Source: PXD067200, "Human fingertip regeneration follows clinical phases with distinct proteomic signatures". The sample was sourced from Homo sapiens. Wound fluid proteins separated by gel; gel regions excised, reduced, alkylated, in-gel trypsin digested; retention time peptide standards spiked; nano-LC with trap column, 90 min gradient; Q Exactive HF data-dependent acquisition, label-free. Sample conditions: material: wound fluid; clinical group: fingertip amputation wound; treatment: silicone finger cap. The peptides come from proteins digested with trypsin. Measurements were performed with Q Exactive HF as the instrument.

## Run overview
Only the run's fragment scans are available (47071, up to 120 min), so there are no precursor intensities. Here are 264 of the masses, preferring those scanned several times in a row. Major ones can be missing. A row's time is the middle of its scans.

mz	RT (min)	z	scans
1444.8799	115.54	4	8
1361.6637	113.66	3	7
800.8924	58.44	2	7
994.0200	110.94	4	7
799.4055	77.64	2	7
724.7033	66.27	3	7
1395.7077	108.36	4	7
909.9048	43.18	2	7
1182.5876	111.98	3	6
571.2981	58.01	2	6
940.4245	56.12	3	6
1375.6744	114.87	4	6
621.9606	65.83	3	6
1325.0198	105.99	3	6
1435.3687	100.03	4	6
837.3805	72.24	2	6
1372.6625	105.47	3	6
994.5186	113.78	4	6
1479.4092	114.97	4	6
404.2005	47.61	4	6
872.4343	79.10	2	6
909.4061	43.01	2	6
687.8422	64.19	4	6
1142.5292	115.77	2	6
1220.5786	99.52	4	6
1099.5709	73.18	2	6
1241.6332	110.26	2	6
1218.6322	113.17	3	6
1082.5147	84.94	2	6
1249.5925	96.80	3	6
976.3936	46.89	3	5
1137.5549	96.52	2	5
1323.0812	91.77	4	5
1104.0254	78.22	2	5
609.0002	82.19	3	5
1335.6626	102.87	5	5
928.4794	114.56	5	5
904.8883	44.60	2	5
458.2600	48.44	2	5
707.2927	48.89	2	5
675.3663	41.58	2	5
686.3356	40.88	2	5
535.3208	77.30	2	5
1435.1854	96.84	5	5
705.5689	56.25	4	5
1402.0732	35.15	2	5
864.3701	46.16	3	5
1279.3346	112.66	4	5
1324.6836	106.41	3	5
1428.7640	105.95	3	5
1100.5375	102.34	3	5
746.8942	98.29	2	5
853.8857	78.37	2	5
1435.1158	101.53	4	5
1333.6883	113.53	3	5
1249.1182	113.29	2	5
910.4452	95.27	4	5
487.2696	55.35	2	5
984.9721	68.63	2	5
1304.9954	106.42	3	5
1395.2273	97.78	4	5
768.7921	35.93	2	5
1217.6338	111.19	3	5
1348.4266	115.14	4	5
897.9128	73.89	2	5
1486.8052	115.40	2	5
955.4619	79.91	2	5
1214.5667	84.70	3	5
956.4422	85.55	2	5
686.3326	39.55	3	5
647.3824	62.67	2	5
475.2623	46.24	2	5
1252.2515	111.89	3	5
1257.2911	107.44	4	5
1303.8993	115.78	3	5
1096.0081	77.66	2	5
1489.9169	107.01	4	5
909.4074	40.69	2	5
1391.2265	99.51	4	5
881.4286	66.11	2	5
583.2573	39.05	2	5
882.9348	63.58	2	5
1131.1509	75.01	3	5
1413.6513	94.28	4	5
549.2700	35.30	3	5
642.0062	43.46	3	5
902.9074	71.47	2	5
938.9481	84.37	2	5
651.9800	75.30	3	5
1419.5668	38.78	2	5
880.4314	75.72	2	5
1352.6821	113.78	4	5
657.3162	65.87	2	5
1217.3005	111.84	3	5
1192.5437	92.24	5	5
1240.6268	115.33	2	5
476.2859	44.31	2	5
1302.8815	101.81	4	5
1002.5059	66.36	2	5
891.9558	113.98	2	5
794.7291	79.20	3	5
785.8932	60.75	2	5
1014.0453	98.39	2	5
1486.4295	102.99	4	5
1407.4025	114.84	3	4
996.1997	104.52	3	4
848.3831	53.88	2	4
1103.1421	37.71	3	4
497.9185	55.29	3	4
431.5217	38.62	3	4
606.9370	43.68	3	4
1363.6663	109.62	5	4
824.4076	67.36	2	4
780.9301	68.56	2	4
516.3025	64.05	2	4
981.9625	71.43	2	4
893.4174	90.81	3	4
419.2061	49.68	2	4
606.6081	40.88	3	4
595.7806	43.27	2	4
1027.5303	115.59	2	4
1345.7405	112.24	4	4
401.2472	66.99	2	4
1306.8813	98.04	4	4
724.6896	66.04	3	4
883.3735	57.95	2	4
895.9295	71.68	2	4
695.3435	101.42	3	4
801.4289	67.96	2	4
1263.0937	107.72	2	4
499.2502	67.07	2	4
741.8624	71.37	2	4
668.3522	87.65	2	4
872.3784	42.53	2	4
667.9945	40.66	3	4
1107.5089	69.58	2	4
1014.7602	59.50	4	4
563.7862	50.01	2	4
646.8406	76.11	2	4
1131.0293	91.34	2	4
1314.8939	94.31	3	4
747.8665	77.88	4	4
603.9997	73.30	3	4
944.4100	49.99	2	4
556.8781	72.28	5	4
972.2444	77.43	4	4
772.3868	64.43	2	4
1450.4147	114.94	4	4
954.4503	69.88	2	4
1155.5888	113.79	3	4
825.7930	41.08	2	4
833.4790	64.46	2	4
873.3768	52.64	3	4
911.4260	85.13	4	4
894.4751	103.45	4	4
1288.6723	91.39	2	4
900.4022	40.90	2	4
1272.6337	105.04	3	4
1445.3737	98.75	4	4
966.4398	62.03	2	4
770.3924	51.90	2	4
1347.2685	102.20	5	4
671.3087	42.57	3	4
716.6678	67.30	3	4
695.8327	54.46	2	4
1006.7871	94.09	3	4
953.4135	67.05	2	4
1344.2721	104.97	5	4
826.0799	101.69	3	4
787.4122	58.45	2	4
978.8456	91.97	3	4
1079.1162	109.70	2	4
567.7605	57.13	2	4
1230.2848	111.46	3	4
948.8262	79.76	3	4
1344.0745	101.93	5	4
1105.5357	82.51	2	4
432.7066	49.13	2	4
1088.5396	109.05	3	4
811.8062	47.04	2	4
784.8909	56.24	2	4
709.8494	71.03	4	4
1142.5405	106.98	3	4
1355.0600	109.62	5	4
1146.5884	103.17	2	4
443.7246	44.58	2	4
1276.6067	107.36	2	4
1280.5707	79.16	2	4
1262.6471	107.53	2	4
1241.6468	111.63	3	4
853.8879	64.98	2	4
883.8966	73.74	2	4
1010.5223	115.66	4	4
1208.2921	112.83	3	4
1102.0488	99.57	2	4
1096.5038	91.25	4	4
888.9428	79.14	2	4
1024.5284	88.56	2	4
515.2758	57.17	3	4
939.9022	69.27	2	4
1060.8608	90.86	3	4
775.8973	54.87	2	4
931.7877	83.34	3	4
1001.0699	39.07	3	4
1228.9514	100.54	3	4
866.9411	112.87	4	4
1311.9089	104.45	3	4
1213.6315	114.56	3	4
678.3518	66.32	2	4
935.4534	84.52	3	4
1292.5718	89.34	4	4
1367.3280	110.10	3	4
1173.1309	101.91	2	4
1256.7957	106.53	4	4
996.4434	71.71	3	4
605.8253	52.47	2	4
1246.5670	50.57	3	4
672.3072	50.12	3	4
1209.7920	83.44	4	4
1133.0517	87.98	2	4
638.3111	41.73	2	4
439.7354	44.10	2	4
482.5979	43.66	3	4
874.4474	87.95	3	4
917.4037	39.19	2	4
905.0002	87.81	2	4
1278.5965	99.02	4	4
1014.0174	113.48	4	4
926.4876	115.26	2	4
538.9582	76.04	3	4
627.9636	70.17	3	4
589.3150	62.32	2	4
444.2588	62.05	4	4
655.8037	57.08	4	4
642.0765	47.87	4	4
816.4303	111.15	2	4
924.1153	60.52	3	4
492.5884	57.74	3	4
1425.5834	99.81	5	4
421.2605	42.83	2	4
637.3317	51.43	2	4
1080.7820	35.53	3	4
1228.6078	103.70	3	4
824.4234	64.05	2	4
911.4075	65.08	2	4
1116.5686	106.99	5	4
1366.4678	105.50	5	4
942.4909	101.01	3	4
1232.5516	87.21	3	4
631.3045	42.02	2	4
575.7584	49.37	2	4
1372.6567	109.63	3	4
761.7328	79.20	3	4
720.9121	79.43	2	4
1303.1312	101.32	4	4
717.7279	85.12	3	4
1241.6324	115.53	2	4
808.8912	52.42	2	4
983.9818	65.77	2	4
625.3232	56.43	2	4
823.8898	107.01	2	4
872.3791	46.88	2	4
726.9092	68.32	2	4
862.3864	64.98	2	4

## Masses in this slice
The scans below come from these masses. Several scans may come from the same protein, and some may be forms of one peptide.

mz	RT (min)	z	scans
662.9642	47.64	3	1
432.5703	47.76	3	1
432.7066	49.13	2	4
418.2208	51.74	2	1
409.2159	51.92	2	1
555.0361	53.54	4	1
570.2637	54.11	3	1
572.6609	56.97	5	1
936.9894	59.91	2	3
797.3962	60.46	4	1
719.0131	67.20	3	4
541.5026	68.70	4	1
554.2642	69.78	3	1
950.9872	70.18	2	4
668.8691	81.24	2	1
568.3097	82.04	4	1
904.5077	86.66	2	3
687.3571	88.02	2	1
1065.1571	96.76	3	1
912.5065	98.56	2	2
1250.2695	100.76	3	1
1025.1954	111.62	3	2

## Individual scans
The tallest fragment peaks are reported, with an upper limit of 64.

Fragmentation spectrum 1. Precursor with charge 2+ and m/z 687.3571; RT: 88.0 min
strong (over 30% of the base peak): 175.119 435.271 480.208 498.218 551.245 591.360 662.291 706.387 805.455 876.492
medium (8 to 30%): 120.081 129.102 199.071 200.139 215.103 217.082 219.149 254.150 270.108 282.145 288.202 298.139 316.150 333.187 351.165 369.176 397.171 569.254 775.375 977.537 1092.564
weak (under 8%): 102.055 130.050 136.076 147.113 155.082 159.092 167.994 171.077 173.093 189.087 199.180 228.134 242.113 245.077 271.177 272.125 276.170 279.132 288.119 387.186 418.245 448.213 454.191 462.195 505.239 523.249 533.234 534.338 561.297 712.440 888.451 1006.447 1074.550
Possible peptides:
- [Gln->pyro-Glu]-QAVDTAVDGVFIR	0.99
Protein: Inter-alpha-trypsin inhibitor heavy chain H1 (ITIH1, P19827)
Fragment assignments:
mz,ion
120.08,imm. F
155.08,a2
173.09,int TA
175.12,y1
189.09,int DT-CO
199.07,int DT-H2O
215.10,int VD
217.08,int DT
254.15,a3
270.11,int DTA-H2O
271.18,y2-NH3
272.13,int VDG
282.15,b3
288.12,int DTA
288.20,y2
298.14,int VDT-H2O
316.15,int VDT
369.18,a4
387.19,int AVDT
397.17,b4
418.25,y3-NH3
435.27,y3
480.21,b5-H2O
498.22,b5
534.34,y4
551.25,b6-H2O
569.25,b6
591.36,y5
706.39,y6
805.46,y7
876.49,y8
977.54,y9
1074.55,y10-H2O
1092.56,y10

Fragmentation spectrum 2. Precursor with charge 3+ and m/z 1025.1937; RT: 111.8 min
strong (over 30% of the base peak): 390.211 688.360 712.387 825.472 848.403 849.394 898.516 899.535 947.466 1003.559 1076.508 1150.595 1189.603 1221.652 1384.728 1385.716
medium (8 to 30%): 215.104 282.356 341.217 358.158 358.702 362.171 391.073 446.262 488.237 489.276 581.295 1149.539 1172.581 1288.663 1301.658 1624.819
Possible peptides:
- AILEDLGLPLTSDDALM[Oxidation]VLEVC[Carbamidomethyl]QAVSQR at M+1	0.85
Protein: Hexokinase-3 (HK3, P52790)
Fragment assignments:
mz,ion
358.16,int LED
390.21,y3
489.28,y4
688.36,y6
712.39,b7
825.47,b8
848.40,y7
947.47,y8
1076.51,y9
1172.58,y10-NH3
1189.60,y10
1288.66,y11

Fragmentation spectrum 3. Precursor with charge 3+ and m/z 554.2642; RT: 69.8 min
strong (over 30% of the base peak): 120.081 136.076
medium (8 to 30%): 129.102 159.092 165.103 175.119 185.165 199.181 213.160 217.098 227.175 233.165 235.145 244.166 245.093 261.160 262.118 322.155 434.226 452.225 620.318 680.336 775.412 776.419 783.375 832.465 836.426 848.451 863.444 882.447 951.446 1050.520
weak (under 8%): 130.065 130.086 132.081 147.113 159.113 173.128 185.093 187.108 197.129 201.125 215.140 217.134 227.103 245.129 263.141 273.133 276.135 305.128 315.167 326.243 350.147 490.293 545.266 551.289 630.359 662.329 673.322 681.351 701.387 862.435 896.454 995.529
Possible peptides:
- FNWYVDGVEVHN[Ammonia-loss]AK	0.65
Protein: Immunoglobulin gamma-1 heavy chain (P0DOX5) (or a close relative), if the peptide is right
Fragment assignments:
mz,ion
120.08,imm. F
129.10,y1-H2O
130.09,y1-NH3
136.08,imm. Y
147.11,y1
159.09,imm. W
201.13,y2-NH3
245.09,b2-NH3
262.12,b2
315.17,y3
452.23,y4
551.29,y5
662.33,y6-H2O
680.34,y6
836.43,y8
951.45,y9
1050.52,y10

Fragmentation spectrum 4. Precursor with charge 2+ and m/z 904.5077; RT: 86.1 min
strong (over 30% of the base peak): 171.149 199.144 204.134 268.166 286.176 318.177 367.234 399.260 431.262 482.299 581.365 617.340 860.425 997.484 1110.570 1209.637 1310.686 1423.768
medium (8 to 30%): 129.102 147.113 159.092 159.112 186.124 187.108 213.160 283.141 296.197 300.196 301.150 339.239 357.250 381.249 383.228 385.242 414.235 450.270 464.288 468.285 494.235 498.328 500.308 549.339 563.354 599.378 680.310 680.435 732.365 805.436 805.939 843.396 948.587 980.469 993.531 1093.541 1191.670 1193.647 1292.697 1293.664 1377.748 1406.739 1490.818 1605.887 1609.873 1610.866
Possible peptides:
- VVSVLTVLHQDWLNGK	0.99
Protein: Immunoglobulin gamma-1 heavy chain (P0DOX5) (or a close relative)
Fragment assignments:
mz,ion
129.10,y1-H2O
147.11,y1
159.09,imm. W
171.15,a2
186.12,y2-H2O
187.11,y2-NH3
199.14,b2
204.13,y2
213.16,int VL
268.17,b3-H2O
286.18,b3
301.15,y3-NH3
318.18,y3
357.25,a4
367.23,b4-H2O
385.24,b4
399.26,int VSVL
414.24,y4-NH3
431.26,y4
494.24,int LHQD
498.33,b5
581.37,b6-H2O
599.38,b6
617.34,y5
680.44,b7-H2O
732.37,y6
805.44,y14++
805.94,y14++ isotope
843.40,y7-NH3
860.43,y7
948.59,b9
997.48,y8
1093.54,y9-NH3
1110.57,y9
1191.67,b11
1209.64,y10
1293.66,y11-NH3
1310.69,y11
1377.75,b12
1406.74,y12-NH3
1423.77,y12
1609.87,y14
1610.87,y14 isotope

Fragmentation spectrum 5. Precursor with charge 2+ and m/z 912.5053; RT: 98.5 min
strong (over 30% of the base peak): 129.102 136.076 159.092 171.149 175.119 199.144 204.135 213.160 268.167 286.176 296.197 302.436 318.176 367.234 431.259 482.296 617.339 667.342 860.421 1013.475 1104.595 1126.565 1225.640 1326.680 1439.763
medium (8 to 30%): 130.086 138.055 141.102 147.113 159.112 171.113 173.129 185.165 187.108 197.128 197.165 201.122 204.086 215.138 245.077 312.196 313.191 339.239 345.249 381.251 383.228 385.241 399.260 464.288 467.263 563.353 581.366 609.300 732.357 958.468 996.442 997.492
Compared with scan 4, this peptide measures about 16.00 Da heavier. The peaks in common include scan 4's b4, y1, y2, y3, y4, y5, y6 and y7. Shifted by that mass: scan 4's y8 to 1013.48, y9 to 1126.57, y10 to 1225.64, y11 to 1326.68, y12 to 1439.76.
Possible peptides:
- VVSVLTVLH[Oxidation]QDWLNGK	0.75
Protein: Immunoglobulin gamma-1 heavy chain (P0DOX5) (or a close relative), if the peptide is right
Fragment assignments:
mz,ion
129.10,y1-H2O
130.09,y1-NH3
147.11,y1
159.09,imm. W
171.15,a2
173.13,int TV-CO
185.17,int VL-CO
187.11,y2-NH3
197.13,int LT-H2O
199.14,b2
201.12,int TV
204.14,y2
213.16,int VL
215.14,int LT
268.17,b3-H2O
286.18,b3
318.18,y3
367.23,b4-H2O
385.24,b4
399.26,int VSVL
431.26,y4
467.26,int TVLH[Oxidation]
581.37,b6-H2O
617.34,y5
732.36,y6
860.42,y7
996.44,y8-NH3
1013.48,y8
1126.57,y9
1225.64,y10
1326.68,y11
1439.76,y12

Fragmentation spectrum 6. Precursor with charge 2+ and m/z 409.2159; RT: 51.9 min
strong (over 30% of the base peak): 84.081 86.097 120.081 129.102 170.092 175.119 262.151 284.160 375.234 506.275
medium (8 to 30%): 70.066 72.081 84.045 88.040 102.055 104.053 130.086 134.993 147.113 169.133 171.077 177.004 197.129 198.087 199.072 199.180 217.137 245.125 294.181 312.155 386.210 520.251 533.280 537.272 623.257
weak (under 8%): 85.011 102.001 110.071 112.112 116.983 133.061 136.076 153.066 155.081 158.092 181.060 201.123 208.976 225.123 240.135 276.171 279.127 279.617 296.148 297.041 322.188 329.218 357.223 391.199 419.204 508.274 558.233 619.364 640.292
Possible peptides:
- D[Dehydrated]TLMISR	0.60
- DT[Dehydrated]LMISR	0.30
Same sequence; the site is what is uncertain.
Protein: Immunoglobulin gamma-1 heavy chain (P0DOX5) (or a close relative)
Fragment assignments, assuming the first:
mz,ion
86.10,imm. L/I
104.05,imm. M
158.09,y1-NH3
171.08,a2
175.12,y1
181.06,b2-H2O
199.07,b2
201.12,int IS
245.13,y2-NH3
262.15,y2
284.16,a3
312.16,b3
357.22,y3-H2O
375.23,y3
506.28,y4
619.36,y5

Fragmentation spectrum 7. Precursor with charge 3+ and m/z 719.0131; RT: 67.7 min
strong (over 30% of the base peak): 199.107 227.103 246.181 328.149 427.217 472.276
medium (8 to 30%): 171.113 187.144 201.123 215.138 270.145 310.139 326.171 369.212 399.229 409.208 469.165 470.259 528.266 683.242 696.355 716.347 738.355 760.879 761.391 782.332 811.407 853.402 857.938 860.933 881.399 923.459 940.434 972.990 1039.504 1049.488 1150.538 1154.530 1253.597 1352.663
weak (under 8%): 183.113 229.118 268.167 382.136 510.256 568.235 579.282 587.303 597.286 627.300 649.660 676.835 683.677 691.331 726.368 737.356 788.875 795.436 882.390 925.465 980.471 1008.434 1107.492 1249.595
Possible peptides: no peptide assigned

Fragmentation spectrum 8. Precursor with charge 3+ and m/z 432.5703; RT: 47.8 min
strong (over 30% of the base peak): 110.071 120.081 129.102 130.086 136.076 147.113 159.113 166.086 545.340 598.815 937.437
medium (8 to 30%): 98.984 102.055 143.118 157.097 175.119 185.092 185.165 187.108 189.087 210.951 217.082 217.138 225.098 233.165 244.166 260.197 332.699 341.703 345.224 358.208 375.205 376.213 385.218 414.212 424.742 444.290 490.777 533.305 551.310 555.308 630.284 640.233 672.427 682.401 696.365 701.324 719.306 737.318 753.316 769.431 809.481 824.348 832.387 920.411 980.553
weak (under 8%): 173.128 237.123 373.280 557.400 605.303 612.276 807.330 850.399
Possible peptides:
- VSEGNHDIALIK	0.99
Protein: Plasma kallikrein (KLKB1, P03952)
Fragment assignments:
mz,ion
102.06,imm. E
110.07,imm. H
129.10,y1-H2O
130.09,y1-NH3
147.11,y1
159.11,a2
187.11,b2
260.20,y2
373.28,y3
490.78,y9++
555.31,y10++
557.40,y5
598.82,y11++
672.43,y6
809.48,y7
980.55,y9

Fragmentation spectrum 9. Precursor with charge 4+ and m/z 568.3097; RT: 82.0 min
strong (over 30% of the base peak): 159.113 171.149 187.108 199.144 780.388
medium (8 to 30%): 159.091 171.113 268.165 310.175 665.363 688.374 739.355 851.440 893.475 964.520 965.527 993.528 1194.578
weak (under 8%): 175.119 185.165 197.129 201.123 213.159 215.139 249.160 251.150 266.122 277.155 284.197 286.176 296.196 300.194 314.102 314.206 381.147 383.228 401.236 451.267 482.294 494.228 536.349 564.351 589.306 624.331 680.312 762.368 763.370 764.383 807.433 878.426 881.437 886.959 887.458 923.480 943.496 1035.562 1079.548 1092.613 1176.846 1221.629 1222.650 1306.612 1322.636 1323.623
Relative to scan 4, this peptide measures about 462.21 Da heavier. Recurring here: that scan's b2 and b3. Moved by the same mass: scan 4's y3 to 780.39 (y6 here), y4 to 893.48 (y7 here), y5 to 1079.55 (y8 here), y6 to 1194.58 (y9 here), y7 to 1322.64 (y10 here).
Possible peptides:
- VVSVLTVLHQDWLNGK[Acetyl]EYK	0.55
Protein: Immunoglobulin gamma-1 heavy chain (P0DOX5) (or a close relative), if the peptide is right
Fragment assignments:
mz,ion
159.09,imm. W
159.11,int VS-CO
171.15,a2
185.17,int VL-CO
187.11,int VS
197.13,int LT-H2O
199.14,b2
201.12,int TV
213.16,int VL
215.14,int LT
251.15,int LH
268.17,b3-H2O
286.18,b3
296.20,int VLT-H2O
300.19,int SVL
310.18,y2
314.21,int VLT
401.24,int SVLT
451.27,int TVLH
763.37,y6-NH3
780.39,y6
886.96,y14++
887.46,y14++ isotope
893.48,y7
943.50,y15++
1079.55,y8
1194.58,y9
1322.64,y10

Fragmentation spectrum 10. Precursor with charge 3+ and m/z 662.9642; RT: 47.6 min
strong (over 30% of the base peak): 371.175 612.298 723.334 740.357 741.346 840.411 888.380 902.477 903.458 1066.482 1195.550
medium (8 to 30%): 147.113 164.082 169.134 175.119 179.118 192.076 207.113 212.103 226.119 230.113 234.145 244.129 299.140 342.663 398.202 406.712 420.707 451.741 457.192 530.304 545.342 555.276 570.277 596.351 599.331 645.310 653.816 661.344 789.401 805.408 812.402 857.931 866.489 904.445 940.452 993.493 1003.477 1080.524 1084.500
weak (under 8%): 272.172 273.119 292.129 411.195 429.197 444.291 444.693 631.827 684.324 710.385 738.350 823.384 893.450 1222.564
Possible peptides: unidentified

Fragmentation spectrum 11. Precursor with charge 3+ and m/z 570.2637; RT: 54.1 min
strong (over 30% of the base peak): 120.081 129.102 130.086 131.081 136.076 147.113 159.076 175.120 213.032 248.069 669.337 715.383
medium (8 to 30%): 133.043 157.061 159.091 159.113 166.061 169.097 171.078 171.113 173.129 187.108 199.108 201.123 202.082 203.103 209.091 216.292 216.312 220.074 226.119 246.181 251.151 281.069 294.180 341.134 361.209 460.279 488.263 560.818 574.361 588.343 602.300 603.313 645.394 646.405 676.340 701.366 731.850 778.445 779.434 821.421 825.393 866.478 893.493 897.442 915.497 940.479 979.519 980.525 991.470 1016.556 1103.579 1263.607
Possible peptides:
- SC[Carbamidomethyl]PTC[Carbamidomethyl]STSLLNGHFK	0.99
Protein: Inter-alpha-trypsin inhibitor heavy chain H1 (ITIH1, P19827)
Fragment assignments:
mz,ion
120.08,imm. F
129.10,y1-H2O
130.09,y1-NH3
133.04,imm. C(cam)
147.11,y1
220.07,a2
248.07,b2
294.18,y2
488.26,y4
602.30,y5
715.38,y6
915.50,y8
1016.56,y9
1103.58,y10
1263.61,y11

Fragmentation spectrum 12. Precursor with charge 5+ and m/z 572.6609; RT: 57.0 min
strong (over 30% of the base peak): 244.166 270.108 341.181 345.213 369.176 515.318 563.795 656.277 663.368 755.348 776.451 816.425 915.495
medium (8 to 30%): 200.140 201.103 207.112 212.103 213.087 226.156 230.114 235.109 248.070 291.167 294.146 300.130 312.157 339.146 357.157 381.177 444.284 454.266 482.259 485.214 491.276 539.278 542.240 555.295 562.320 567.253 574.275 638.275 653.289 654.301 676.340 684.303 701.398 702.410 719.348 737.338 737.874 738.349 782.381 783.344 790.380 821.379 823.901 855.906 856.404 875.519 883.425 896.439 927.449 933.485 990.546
Possible peptides:
- [Acetyl]-WQQGNVFSC[Carbamidomethyl]SVM[Oxidation]HEALHNHYTQK	0.80
- [Acetyl]-WQQGNVFSC[Carbamidomethyl]SVMH[Oxidation]EALHNHYTQK	0.05
Same sequence; the site is what is uncertain.
Protein: Immunoglobulin gamma-1 heavy chain (P0DOX5) (or a close relative)
Fragment assignments, assuming the first:
mz,ion
201.10,a1
339.15,b2-H2O
357.16,b2
485.21,b3
539.28,y4
542.24,b4
638.28,b5-H2O
653.29,y16+++
656.28,b5
676.34,y5
737.34,b6-H2O
755.35,b6
790.38,y6
823.90,y14-CH4SO++
855.91,y14++
856.40,y14++ isotope
927.45,y7

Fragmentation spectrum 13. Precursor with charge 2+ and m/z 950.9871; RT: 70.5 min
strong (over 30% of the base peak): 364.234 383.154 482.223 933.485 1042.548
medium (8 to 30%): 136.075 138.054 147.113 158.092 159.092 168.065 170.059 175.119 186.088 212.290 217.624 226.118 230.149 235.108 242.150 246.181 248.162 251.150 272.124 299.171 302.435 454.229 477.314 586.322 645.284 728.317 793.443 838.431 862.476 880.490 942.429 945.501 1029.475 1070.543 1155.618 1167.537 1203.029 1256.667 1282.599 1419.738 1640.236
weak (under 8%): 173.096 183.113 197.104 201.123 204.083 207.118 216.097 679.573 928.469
Possible peptides:
- [Formyl]-EPQVYTLPPSRDELTK	0.90
Protein: Immunoglobulin gamma-1 heavy chain (P0DOX5) (or a close relative)
Fragment assignments:
mz,ion
136.08,imm. Y
147.11,y1
226.12,int PQ
230.15,y2-H2O
248.16,y2
383.15,b3
454.23,a4
482.22,b4
645.28,b5
728.32,b6-H2O
928.47,y8-NH3
945.50,y8
1042.55,y9
1155.62,y10
1256.67,y11
1419.74,y12

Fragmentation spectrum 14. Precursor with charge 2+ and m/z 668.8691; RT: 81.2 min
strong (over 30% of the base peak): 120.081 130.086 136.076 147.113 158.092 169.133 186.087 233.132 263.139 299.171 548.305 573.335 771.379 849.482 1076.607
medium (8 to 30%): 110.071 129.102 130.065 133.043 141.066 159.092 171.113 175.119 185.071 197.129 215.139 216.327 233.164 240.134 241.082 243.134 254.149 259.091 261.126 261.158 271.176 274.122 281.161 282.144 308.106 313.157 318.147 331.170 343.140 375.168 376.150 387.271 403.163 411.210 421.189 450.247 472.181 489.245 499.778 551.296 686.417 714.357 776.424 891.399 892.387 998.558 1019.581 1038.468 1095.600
Possible peptides:
- M[Oxidation]IGGLYLGELVR	0.99
Protein: Hexokinase-3 (HK3, P52790)
Fragment assignments:
mz,ion
136.08,imm. Y
158.09,y1-NH3
175.12,y1
197.13,b2-CH4SO
233.13,a2
254.15,b3-CH4SO
261.13,b2
318.15,b3
375.17,b4
387.27,y3
573.34,y5
686.42,y6
849.48,y7
1019.58,y9
1076.61,y10

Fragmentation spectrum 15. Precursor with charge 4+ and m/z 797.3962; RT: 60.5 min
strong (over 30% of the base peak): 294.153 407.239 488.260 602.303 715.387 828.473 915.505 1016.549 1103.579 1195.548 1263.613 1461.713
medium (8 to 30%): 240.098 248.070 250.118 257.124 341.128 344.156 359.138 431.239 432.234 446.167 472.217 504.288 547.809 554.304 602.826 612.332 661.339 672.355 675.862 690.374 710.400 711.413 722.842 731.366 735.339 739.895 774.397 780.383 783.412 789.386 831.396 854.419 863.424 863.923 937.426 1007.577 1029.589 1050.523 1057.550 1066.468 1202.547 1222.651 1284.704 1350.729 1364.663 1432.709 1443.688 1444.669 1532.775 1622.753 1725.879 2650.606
Against scan 11, this peptide measures about 1477.79 Da heavier. Recurring here: scan 11's y4, y5, y6, y8, y9, y10 and y11.
Possible peptides:
- GHVLFRPTVSQQQSC[Carbamidomethyl]PTC[Carbamidomethyl]STSLLNGHFK	0.99
Protein: Inter-alpha-trypsin inhibitor heavy chain H1 (ITIH1, P19827)
Fragment assignments:
mz,ion
248.07,int SC[Carbamidomethyl]
257.12,int QQ
294.15,b3
341.13,int C[Carbamidomethyl]PT-H2O
344.16,int SQQ
359.14,int C[Carbamidomethyl]PT
407.24,b4
431.24,y3
446.17,int SC[Carbamidomethyl]PT
472.22,int SQQQ
488.26,y4
504.29,b9++
547.81,b10++
554.30,b5
602.30,y5
602.83,b11-H2O++
675.86,b12++
710.40,b6
715.39,y6
722.84,y13-NH3++
731.37,y13++
739.90,b13++
774.40,b14-H2O++
783.41,b14++
828.47,y7
854.42,b15-H2O++
863.42,b15++
863.92,b15++ isotope
915.51,y8
1007.58,b9
1016.55,y9
1103.58,y10
1222.65,b11
1263.61,y11
1350.73,b12
1364.66,y12
1443.69,y13-H2O
1444.67,y13-NH3
1461.71,y13

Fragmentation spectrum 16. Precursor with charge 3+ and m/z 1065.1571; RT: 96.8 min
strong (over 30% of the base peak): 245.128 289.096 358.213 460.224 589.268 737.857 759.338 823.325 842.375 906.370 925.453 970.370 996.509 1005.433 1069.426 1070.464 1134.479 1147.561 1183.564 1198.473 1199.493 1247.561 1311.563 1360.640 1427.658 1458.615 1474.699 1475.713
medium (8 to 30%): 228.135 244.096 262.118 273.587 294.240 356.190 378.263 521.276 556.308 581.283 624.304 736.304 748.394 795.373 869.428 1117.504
Possible peptides:
- FPLYNLGFGHNVDFNFLEVM[Oxidation]SM[Oxidation]ENNGR	0.99
Protein: Inter-alpha-trypsin inhibitor heavy chain H1 (ITIH1, P19827)
Fragment assignments:
mz,ion
228.14,int NL
245.13,b2
262.12,int FN
358.21,b3
460.22,y4
521.28,b4
589.27,y5
736.30,y6
737.86,b13++
748.39,b6
759.34,y7-CH4SO
823.33,y7
906.37,y8-CH4SO
970.37,y8
1005.43,y9-CH4SO
1069.43,y9
1134.48,y10-CH4SO
1198.47,y10
1247.56,y11-CH4SO
1311.56,y11
1458.62,y12
1474.70,b13
1475.71,b13 isotope

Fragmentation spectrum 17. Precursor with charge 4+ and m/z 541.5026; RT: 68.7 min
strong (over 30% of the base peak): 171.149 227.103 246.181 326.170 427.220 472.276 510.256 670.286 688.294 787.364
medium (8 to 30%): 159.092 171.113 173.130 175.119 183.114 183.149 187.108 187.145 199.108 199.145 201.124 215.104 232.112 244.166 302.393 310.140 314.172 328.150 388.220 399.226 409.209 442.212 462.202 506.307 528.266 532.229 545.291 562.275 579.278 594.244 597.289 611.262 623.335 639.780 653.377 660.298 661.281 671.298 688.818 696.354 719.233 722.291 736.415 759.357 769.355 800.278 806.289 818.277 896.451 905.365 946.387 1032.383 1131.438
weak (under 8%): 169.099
Possible peptides:
- TPEVTC[Carbamidomethyl]VVVDVSHEDPEVK and an aluminium ion in place of three protons (+23.958 Da), position not fixed by the fragments	0.90
Protein: Immunoglobulin gamma-1 heavy chain (P0DOX5) (or a close relative)
Fragment assignments:
mz,ion
169.10,int VS-H2O
171.11,a2
171.15,int VV-CO
173.13,int VT-CO
183.11,int VT-H2O
187.11,int VS
199.11,b2
199.15,int VV
201.12,int VT
215.10,int VD
227.10,int PE
246.18,y2
310.14,b3-H2O
314.17,int VVD
326.17,int PEV
328.15,b3
399.23,a4
409.21,b4-H2O
427.22,b4
472.28,y4
510.26,b5-H2O
528.27,b5
611.26,y5
660.30,a6
670.29,b6-H2O
688.29,b6
688.82,y12++
722.29,y6-H2O
769.36,b7-H2O
787.36,b7
946.39,y8-H2O

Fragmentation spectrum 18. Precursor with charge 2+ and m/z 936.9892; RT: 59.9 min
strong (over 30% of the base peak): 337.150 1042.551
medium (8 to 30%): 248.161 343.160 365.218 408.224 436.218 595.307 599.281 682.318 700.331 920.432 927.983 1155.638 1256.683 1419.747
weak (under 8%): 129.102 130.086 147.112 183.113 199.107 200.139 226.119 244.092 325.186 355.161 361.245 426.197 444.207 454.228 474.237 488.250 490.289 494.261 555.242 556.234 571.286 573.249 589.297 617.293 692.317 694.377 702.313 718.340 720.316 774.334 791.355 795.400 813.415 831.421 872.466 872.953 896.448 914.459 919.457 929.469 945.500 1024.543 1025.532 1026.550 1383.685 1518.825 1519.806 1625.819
Compared with scan 13, this peptide measures about 28.00 Da lighter. Recurring here: scan 13's y1, y2, y8, y9, y10, y11 and y12. Shifted by that mass: scan 13's b3 to 355.16, b4 to 454.23, b5 to 617.29.
Possible peptides:
- EPQVYTLPPSRDELTK	0.99
Protein: Immunoglobulin gamma-1 heavy chain (P0DOX5) (or a close relative)
Fragment assignments:
mz,ion
129.10,y1-H2O
130.09,y1-NH3
147.11,y1
199.11,a2
226.12,int PQ
248.16,y2
325.19,int PQV
337.15,b3-H2O
355.16,b3
361.25,y3
436.22,b4-H2O
454.23,b4
488.25,int PQVY
490.29,y4
589.30,a5
599.28,b5-H2O
617.29,b5
682.32,int PPSRDE
700.33,b6-H2O
718.34,b6
813.42,b14++
831.42,b7
872.47,y15++
927.98,prec-H2O++
945.50,y8
1024.54,y9-H2O
1025.53,b9
1042.55,y9
1155.64,y10
1256.68,y11
1383.69,b12
1419.75,y12
1518.83,y13
1625.82,b14

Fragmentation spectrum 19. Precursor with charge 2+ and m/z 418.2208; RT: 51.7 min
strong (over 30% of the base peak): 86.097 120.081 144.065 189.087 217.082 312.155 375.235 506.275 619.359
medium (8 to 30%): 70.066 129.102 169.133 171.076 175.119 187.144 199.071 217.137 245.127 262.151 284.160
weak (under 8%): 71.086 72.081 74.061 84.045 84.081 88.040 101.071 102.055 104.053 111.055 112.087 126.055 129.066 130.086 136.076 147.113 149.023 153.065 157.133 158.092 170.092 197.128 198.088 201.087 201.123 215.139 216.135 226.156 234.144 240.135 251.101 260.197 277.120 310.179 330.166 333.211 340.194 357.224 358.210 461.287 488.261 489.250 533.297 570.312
Possible peptides:
- DTLMISR	0.99
Protein: Immunoglobulin gamma-1 heavy chain (P0DOX5) (or a close relative)
Fragment assignments:
mz,ion
74.06,imm. T
86.10,imm. L/I
88.04,a1
104.05,imm. M
112.09,imm. R-NH3
158.09,y1-NH3
175.12,y1
187.14,int TL-CO
189.09,a2
197.13,int TL-H2O
199.07,b2-H2O
201.12,int IS
215.14,int TL
217.08,b2
245.13,y2-NH3
262.15,y2
312.16,b3-H2O
330.17,b3
357.22,y3-H2O
358.21,y3-NH3
375.24,y3
488.26,y4-H2O
489.25,y4-NH3
506.28,y4
619.36,y5

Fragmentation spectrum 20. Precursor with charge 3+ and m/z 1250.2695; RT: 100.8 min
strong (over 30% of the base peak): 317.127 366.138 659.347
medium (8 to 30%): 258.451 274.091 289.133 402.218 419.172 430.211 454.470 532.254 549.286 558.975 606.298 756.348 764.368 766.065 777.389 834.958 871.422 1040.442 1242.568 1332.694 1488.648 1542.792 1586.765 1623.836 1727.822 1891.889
Possible peptides:
- C[Carbamidomethyl]GVLFGGC[Carbamidomethyl]TSPALLSQGSILLEHVAEM[Oxidation]EDPSTGAAR at M+2	0.55
Protein: Hexokinase-3 (HK3, P52790), if the peptide is right
Fragment assignments:
mz,ion
289.13,a3
317.13,b3
402.22,a4
430.21,b4
659.35,y7

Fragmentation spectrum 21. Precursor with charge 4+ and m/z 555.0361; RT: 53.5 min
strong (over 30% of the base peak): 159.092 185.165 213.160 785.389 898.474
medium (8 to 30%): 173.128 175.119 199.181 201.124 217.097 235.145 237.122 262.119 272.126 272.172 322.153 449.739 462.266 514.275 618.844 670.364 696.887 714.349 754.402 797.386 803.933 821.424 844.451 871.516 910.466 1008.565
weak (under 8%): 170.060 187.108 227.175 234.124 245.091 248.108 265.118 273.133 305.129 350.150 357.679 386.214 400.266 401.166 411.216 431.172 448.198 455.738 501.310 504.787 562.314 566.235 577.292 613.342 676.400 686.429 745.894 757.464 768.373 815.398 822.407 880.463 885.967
Possible peptides:
- FNWYVDGVEVHNAK[Carbamidomethyl]TKPR	0.90
Protein: Immunoglobulin gamma-1 heavy chain (P0DOX5) (or a close relative)
Fragment assignments:
mz,ion
159.09,imm. W
175.12,y1
234.12,a2
245.09,b2-NH3
262.12,b2
272.13,int VDG
272.17,y2
400.27,y3
401.17,int DGVE
431.17,b3-NH3
448.20,b3
501.31,y4
504.79,y8++
618.84,y10++
686.43,y5
696.89,y12++
745.89,y13-NH3++
754.40,y13++
757.46,y6
803.93,y14++
871.52,y7
1008.57,y8

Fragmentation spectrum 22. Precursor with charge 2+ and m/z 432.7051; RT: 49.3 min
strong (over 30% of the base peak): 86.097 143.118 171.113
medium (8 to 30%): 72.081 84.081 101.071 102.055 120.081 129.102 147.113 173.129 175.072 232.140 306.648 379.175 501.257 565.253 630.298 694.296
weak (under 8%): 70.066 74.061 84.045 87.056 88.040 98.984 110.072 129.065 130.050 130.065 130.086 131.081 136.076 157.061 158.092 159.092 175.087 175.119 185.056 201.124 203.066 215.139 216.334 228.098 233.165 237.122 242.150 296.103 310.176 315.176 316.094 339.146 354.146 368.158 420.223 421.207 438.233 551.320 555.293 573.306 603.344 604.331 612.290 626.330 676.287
Possible peptides:
- GLEWM[Oxidation]GR	0.99
Protein: Immunoglobulin heavy variable 5-10-1 (IGHV5-10-1, A0A0J9YXX1)
Fragment assignments:
mz,ion
84.05,imm. E-H2O
86.10,imm. L/I
102.06,imm. E
143.12,a2
158.09,y1-NH3
159.09,imm. W
171.11,b2
175.12,y1
232.14,y2
315.18,y3-CH4SO
379.18,y3
501.26,y4-CH4SO
565.25,y4
630.30,y5-CH4SO
676.29,y5-H2O
694.30,y5

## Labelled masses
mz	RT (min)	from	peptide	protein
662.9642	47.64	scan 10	unknown	-
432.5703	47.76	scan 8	VSEGNHDIALIK	KLKB1
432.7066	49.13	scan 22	GLEWM[Oxidation]GR	IGHV5-10-1
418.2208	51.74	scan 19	DTLMISR	Immunoglobulin gamma-1 heavy chain (P0DOX5) (or a close relative)
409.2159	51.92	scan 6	D[Dehydrated]TLMISR (site uncertain)	Immunoglobulin gamma-1 heavy chain (P0DOX5) (or a close relative)
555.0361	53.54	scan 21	FNWYVDGVEVHNAK[Carbamidomethyl]TKPR	Immunoglobulin gamma-1 heavy chain (P0DOX5) (or a close relative)
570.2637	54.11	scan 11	SC[Carbamidomethyl]PTC[Carbamidomethyl]STSLLNGHFK	ITIH1
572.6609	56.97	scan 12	[Acetyl]-WQQGNVFSC[Carbamidomethyl]SVM[Oxidation]HEALHNHYTQK (site uncertain)	Immunoglobulin gamma-1 heavy chain (P0DOX5) (or a close relative)
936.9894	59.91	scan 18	EPQVYTLPPSRDELTK	Immunoglobulin gamma-1 heavy chain (P0DOX5) (or a close relative)
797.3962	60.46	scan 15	GHVLFRPTVSQQQSC[Carbamidomethyl]PTC[Carbamidomethyl]STSLLNGHFK	ITIH1
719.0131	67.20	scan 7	unknown	-
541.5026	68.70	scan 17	TPEVTC[Carbamidomethyl]VVVDVSHEDPEVK, carrying an aluminium ion in place of three protons (+23.958 Da) at an undetermined site	Immunoglobulin gamma-1 heavy chain (P0DOX5) (or a close relative)
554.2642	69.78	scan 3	FNWYVDGVEVHN[Ammonia-loss]AK (uncertain)	Immunoglobulin gamma-1 heavy chain (P0DOX5) (or a close relative), if the peptide is right
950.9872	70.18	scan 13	[Formyl]-EPQVYTLPPSRDELTK	Immunoglobulin gamma-1 heavy chain (P0DOX5) (or a close relative)
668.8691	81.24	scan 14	M[Oxidation]IGGLYLGELVR	HK3
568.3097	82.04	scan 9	VVSVLTVLHQDWLNGK[Acetyl]EYK (uncertain)	Immunoglobulin gamma-1 heavy chain (P0DOX5) (or a close relative), if the peptide is right
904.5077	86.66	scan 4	VVSVLTVLHQDWLNGK	Immunoglobulin gamma-1 heavy chain (P0DOX5) (or a close relative)
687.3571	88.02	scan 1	[Gln->pyro-Glu]-QAVDTAVDGVFIR	ITIH1
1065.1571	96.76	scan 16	FPLYNLGFGHNVDFNFLEVM[Oxidation]SM[Oxidation]ENNGR	ITIH1
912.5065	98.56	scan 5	VVSVLTVLH[Oxidation]QDWLNGK (uncertain)	Immunoglobulin gamma-1 heavy chain (P0DOX5) (or a close relative), if the peptide is right
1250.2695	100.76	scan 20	C[Carbamidomethyl]GVLFGGC[Carbamidomethyl]TSPALLSQGSILLEHVAEM[Oxidation]EDPSTGAAR at M+2 (uncertain)	HK3, if the peptide is right
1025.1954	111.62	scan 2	AILEDLGLPLTSDDALM[Oxidation]VLEVC[Carbamidomethyl]QAVSQR at M+1	HK3

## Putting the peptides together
- Scans 1, 11, 15 and 16: 4 peptides of Inter-alpha-trypsin inhibitor heavy chain H1 (ITIH1, P19827). These scans cover residues 42-54, 230-257 and 428-454 of its 911 residues.
- Scans 2 and 14: 2 peptides of Hexokinase-3 (HK3, P52790). These scans cover residues 309-320 and 808-835 of its 923 residues. Scan 20 may belong here too.
- Scans 4, 6, 12, 13, 17, 18, 19 and 21: 6 peptides of Immunoglobulin gamma-1 heavy chain (P0DOX5). These scans cover residues 251-294, 304-319, 347-362 and 419-441 of its 449 residues. Each could also come from a close relative. Scans 3, 5 and 9 may belong here too.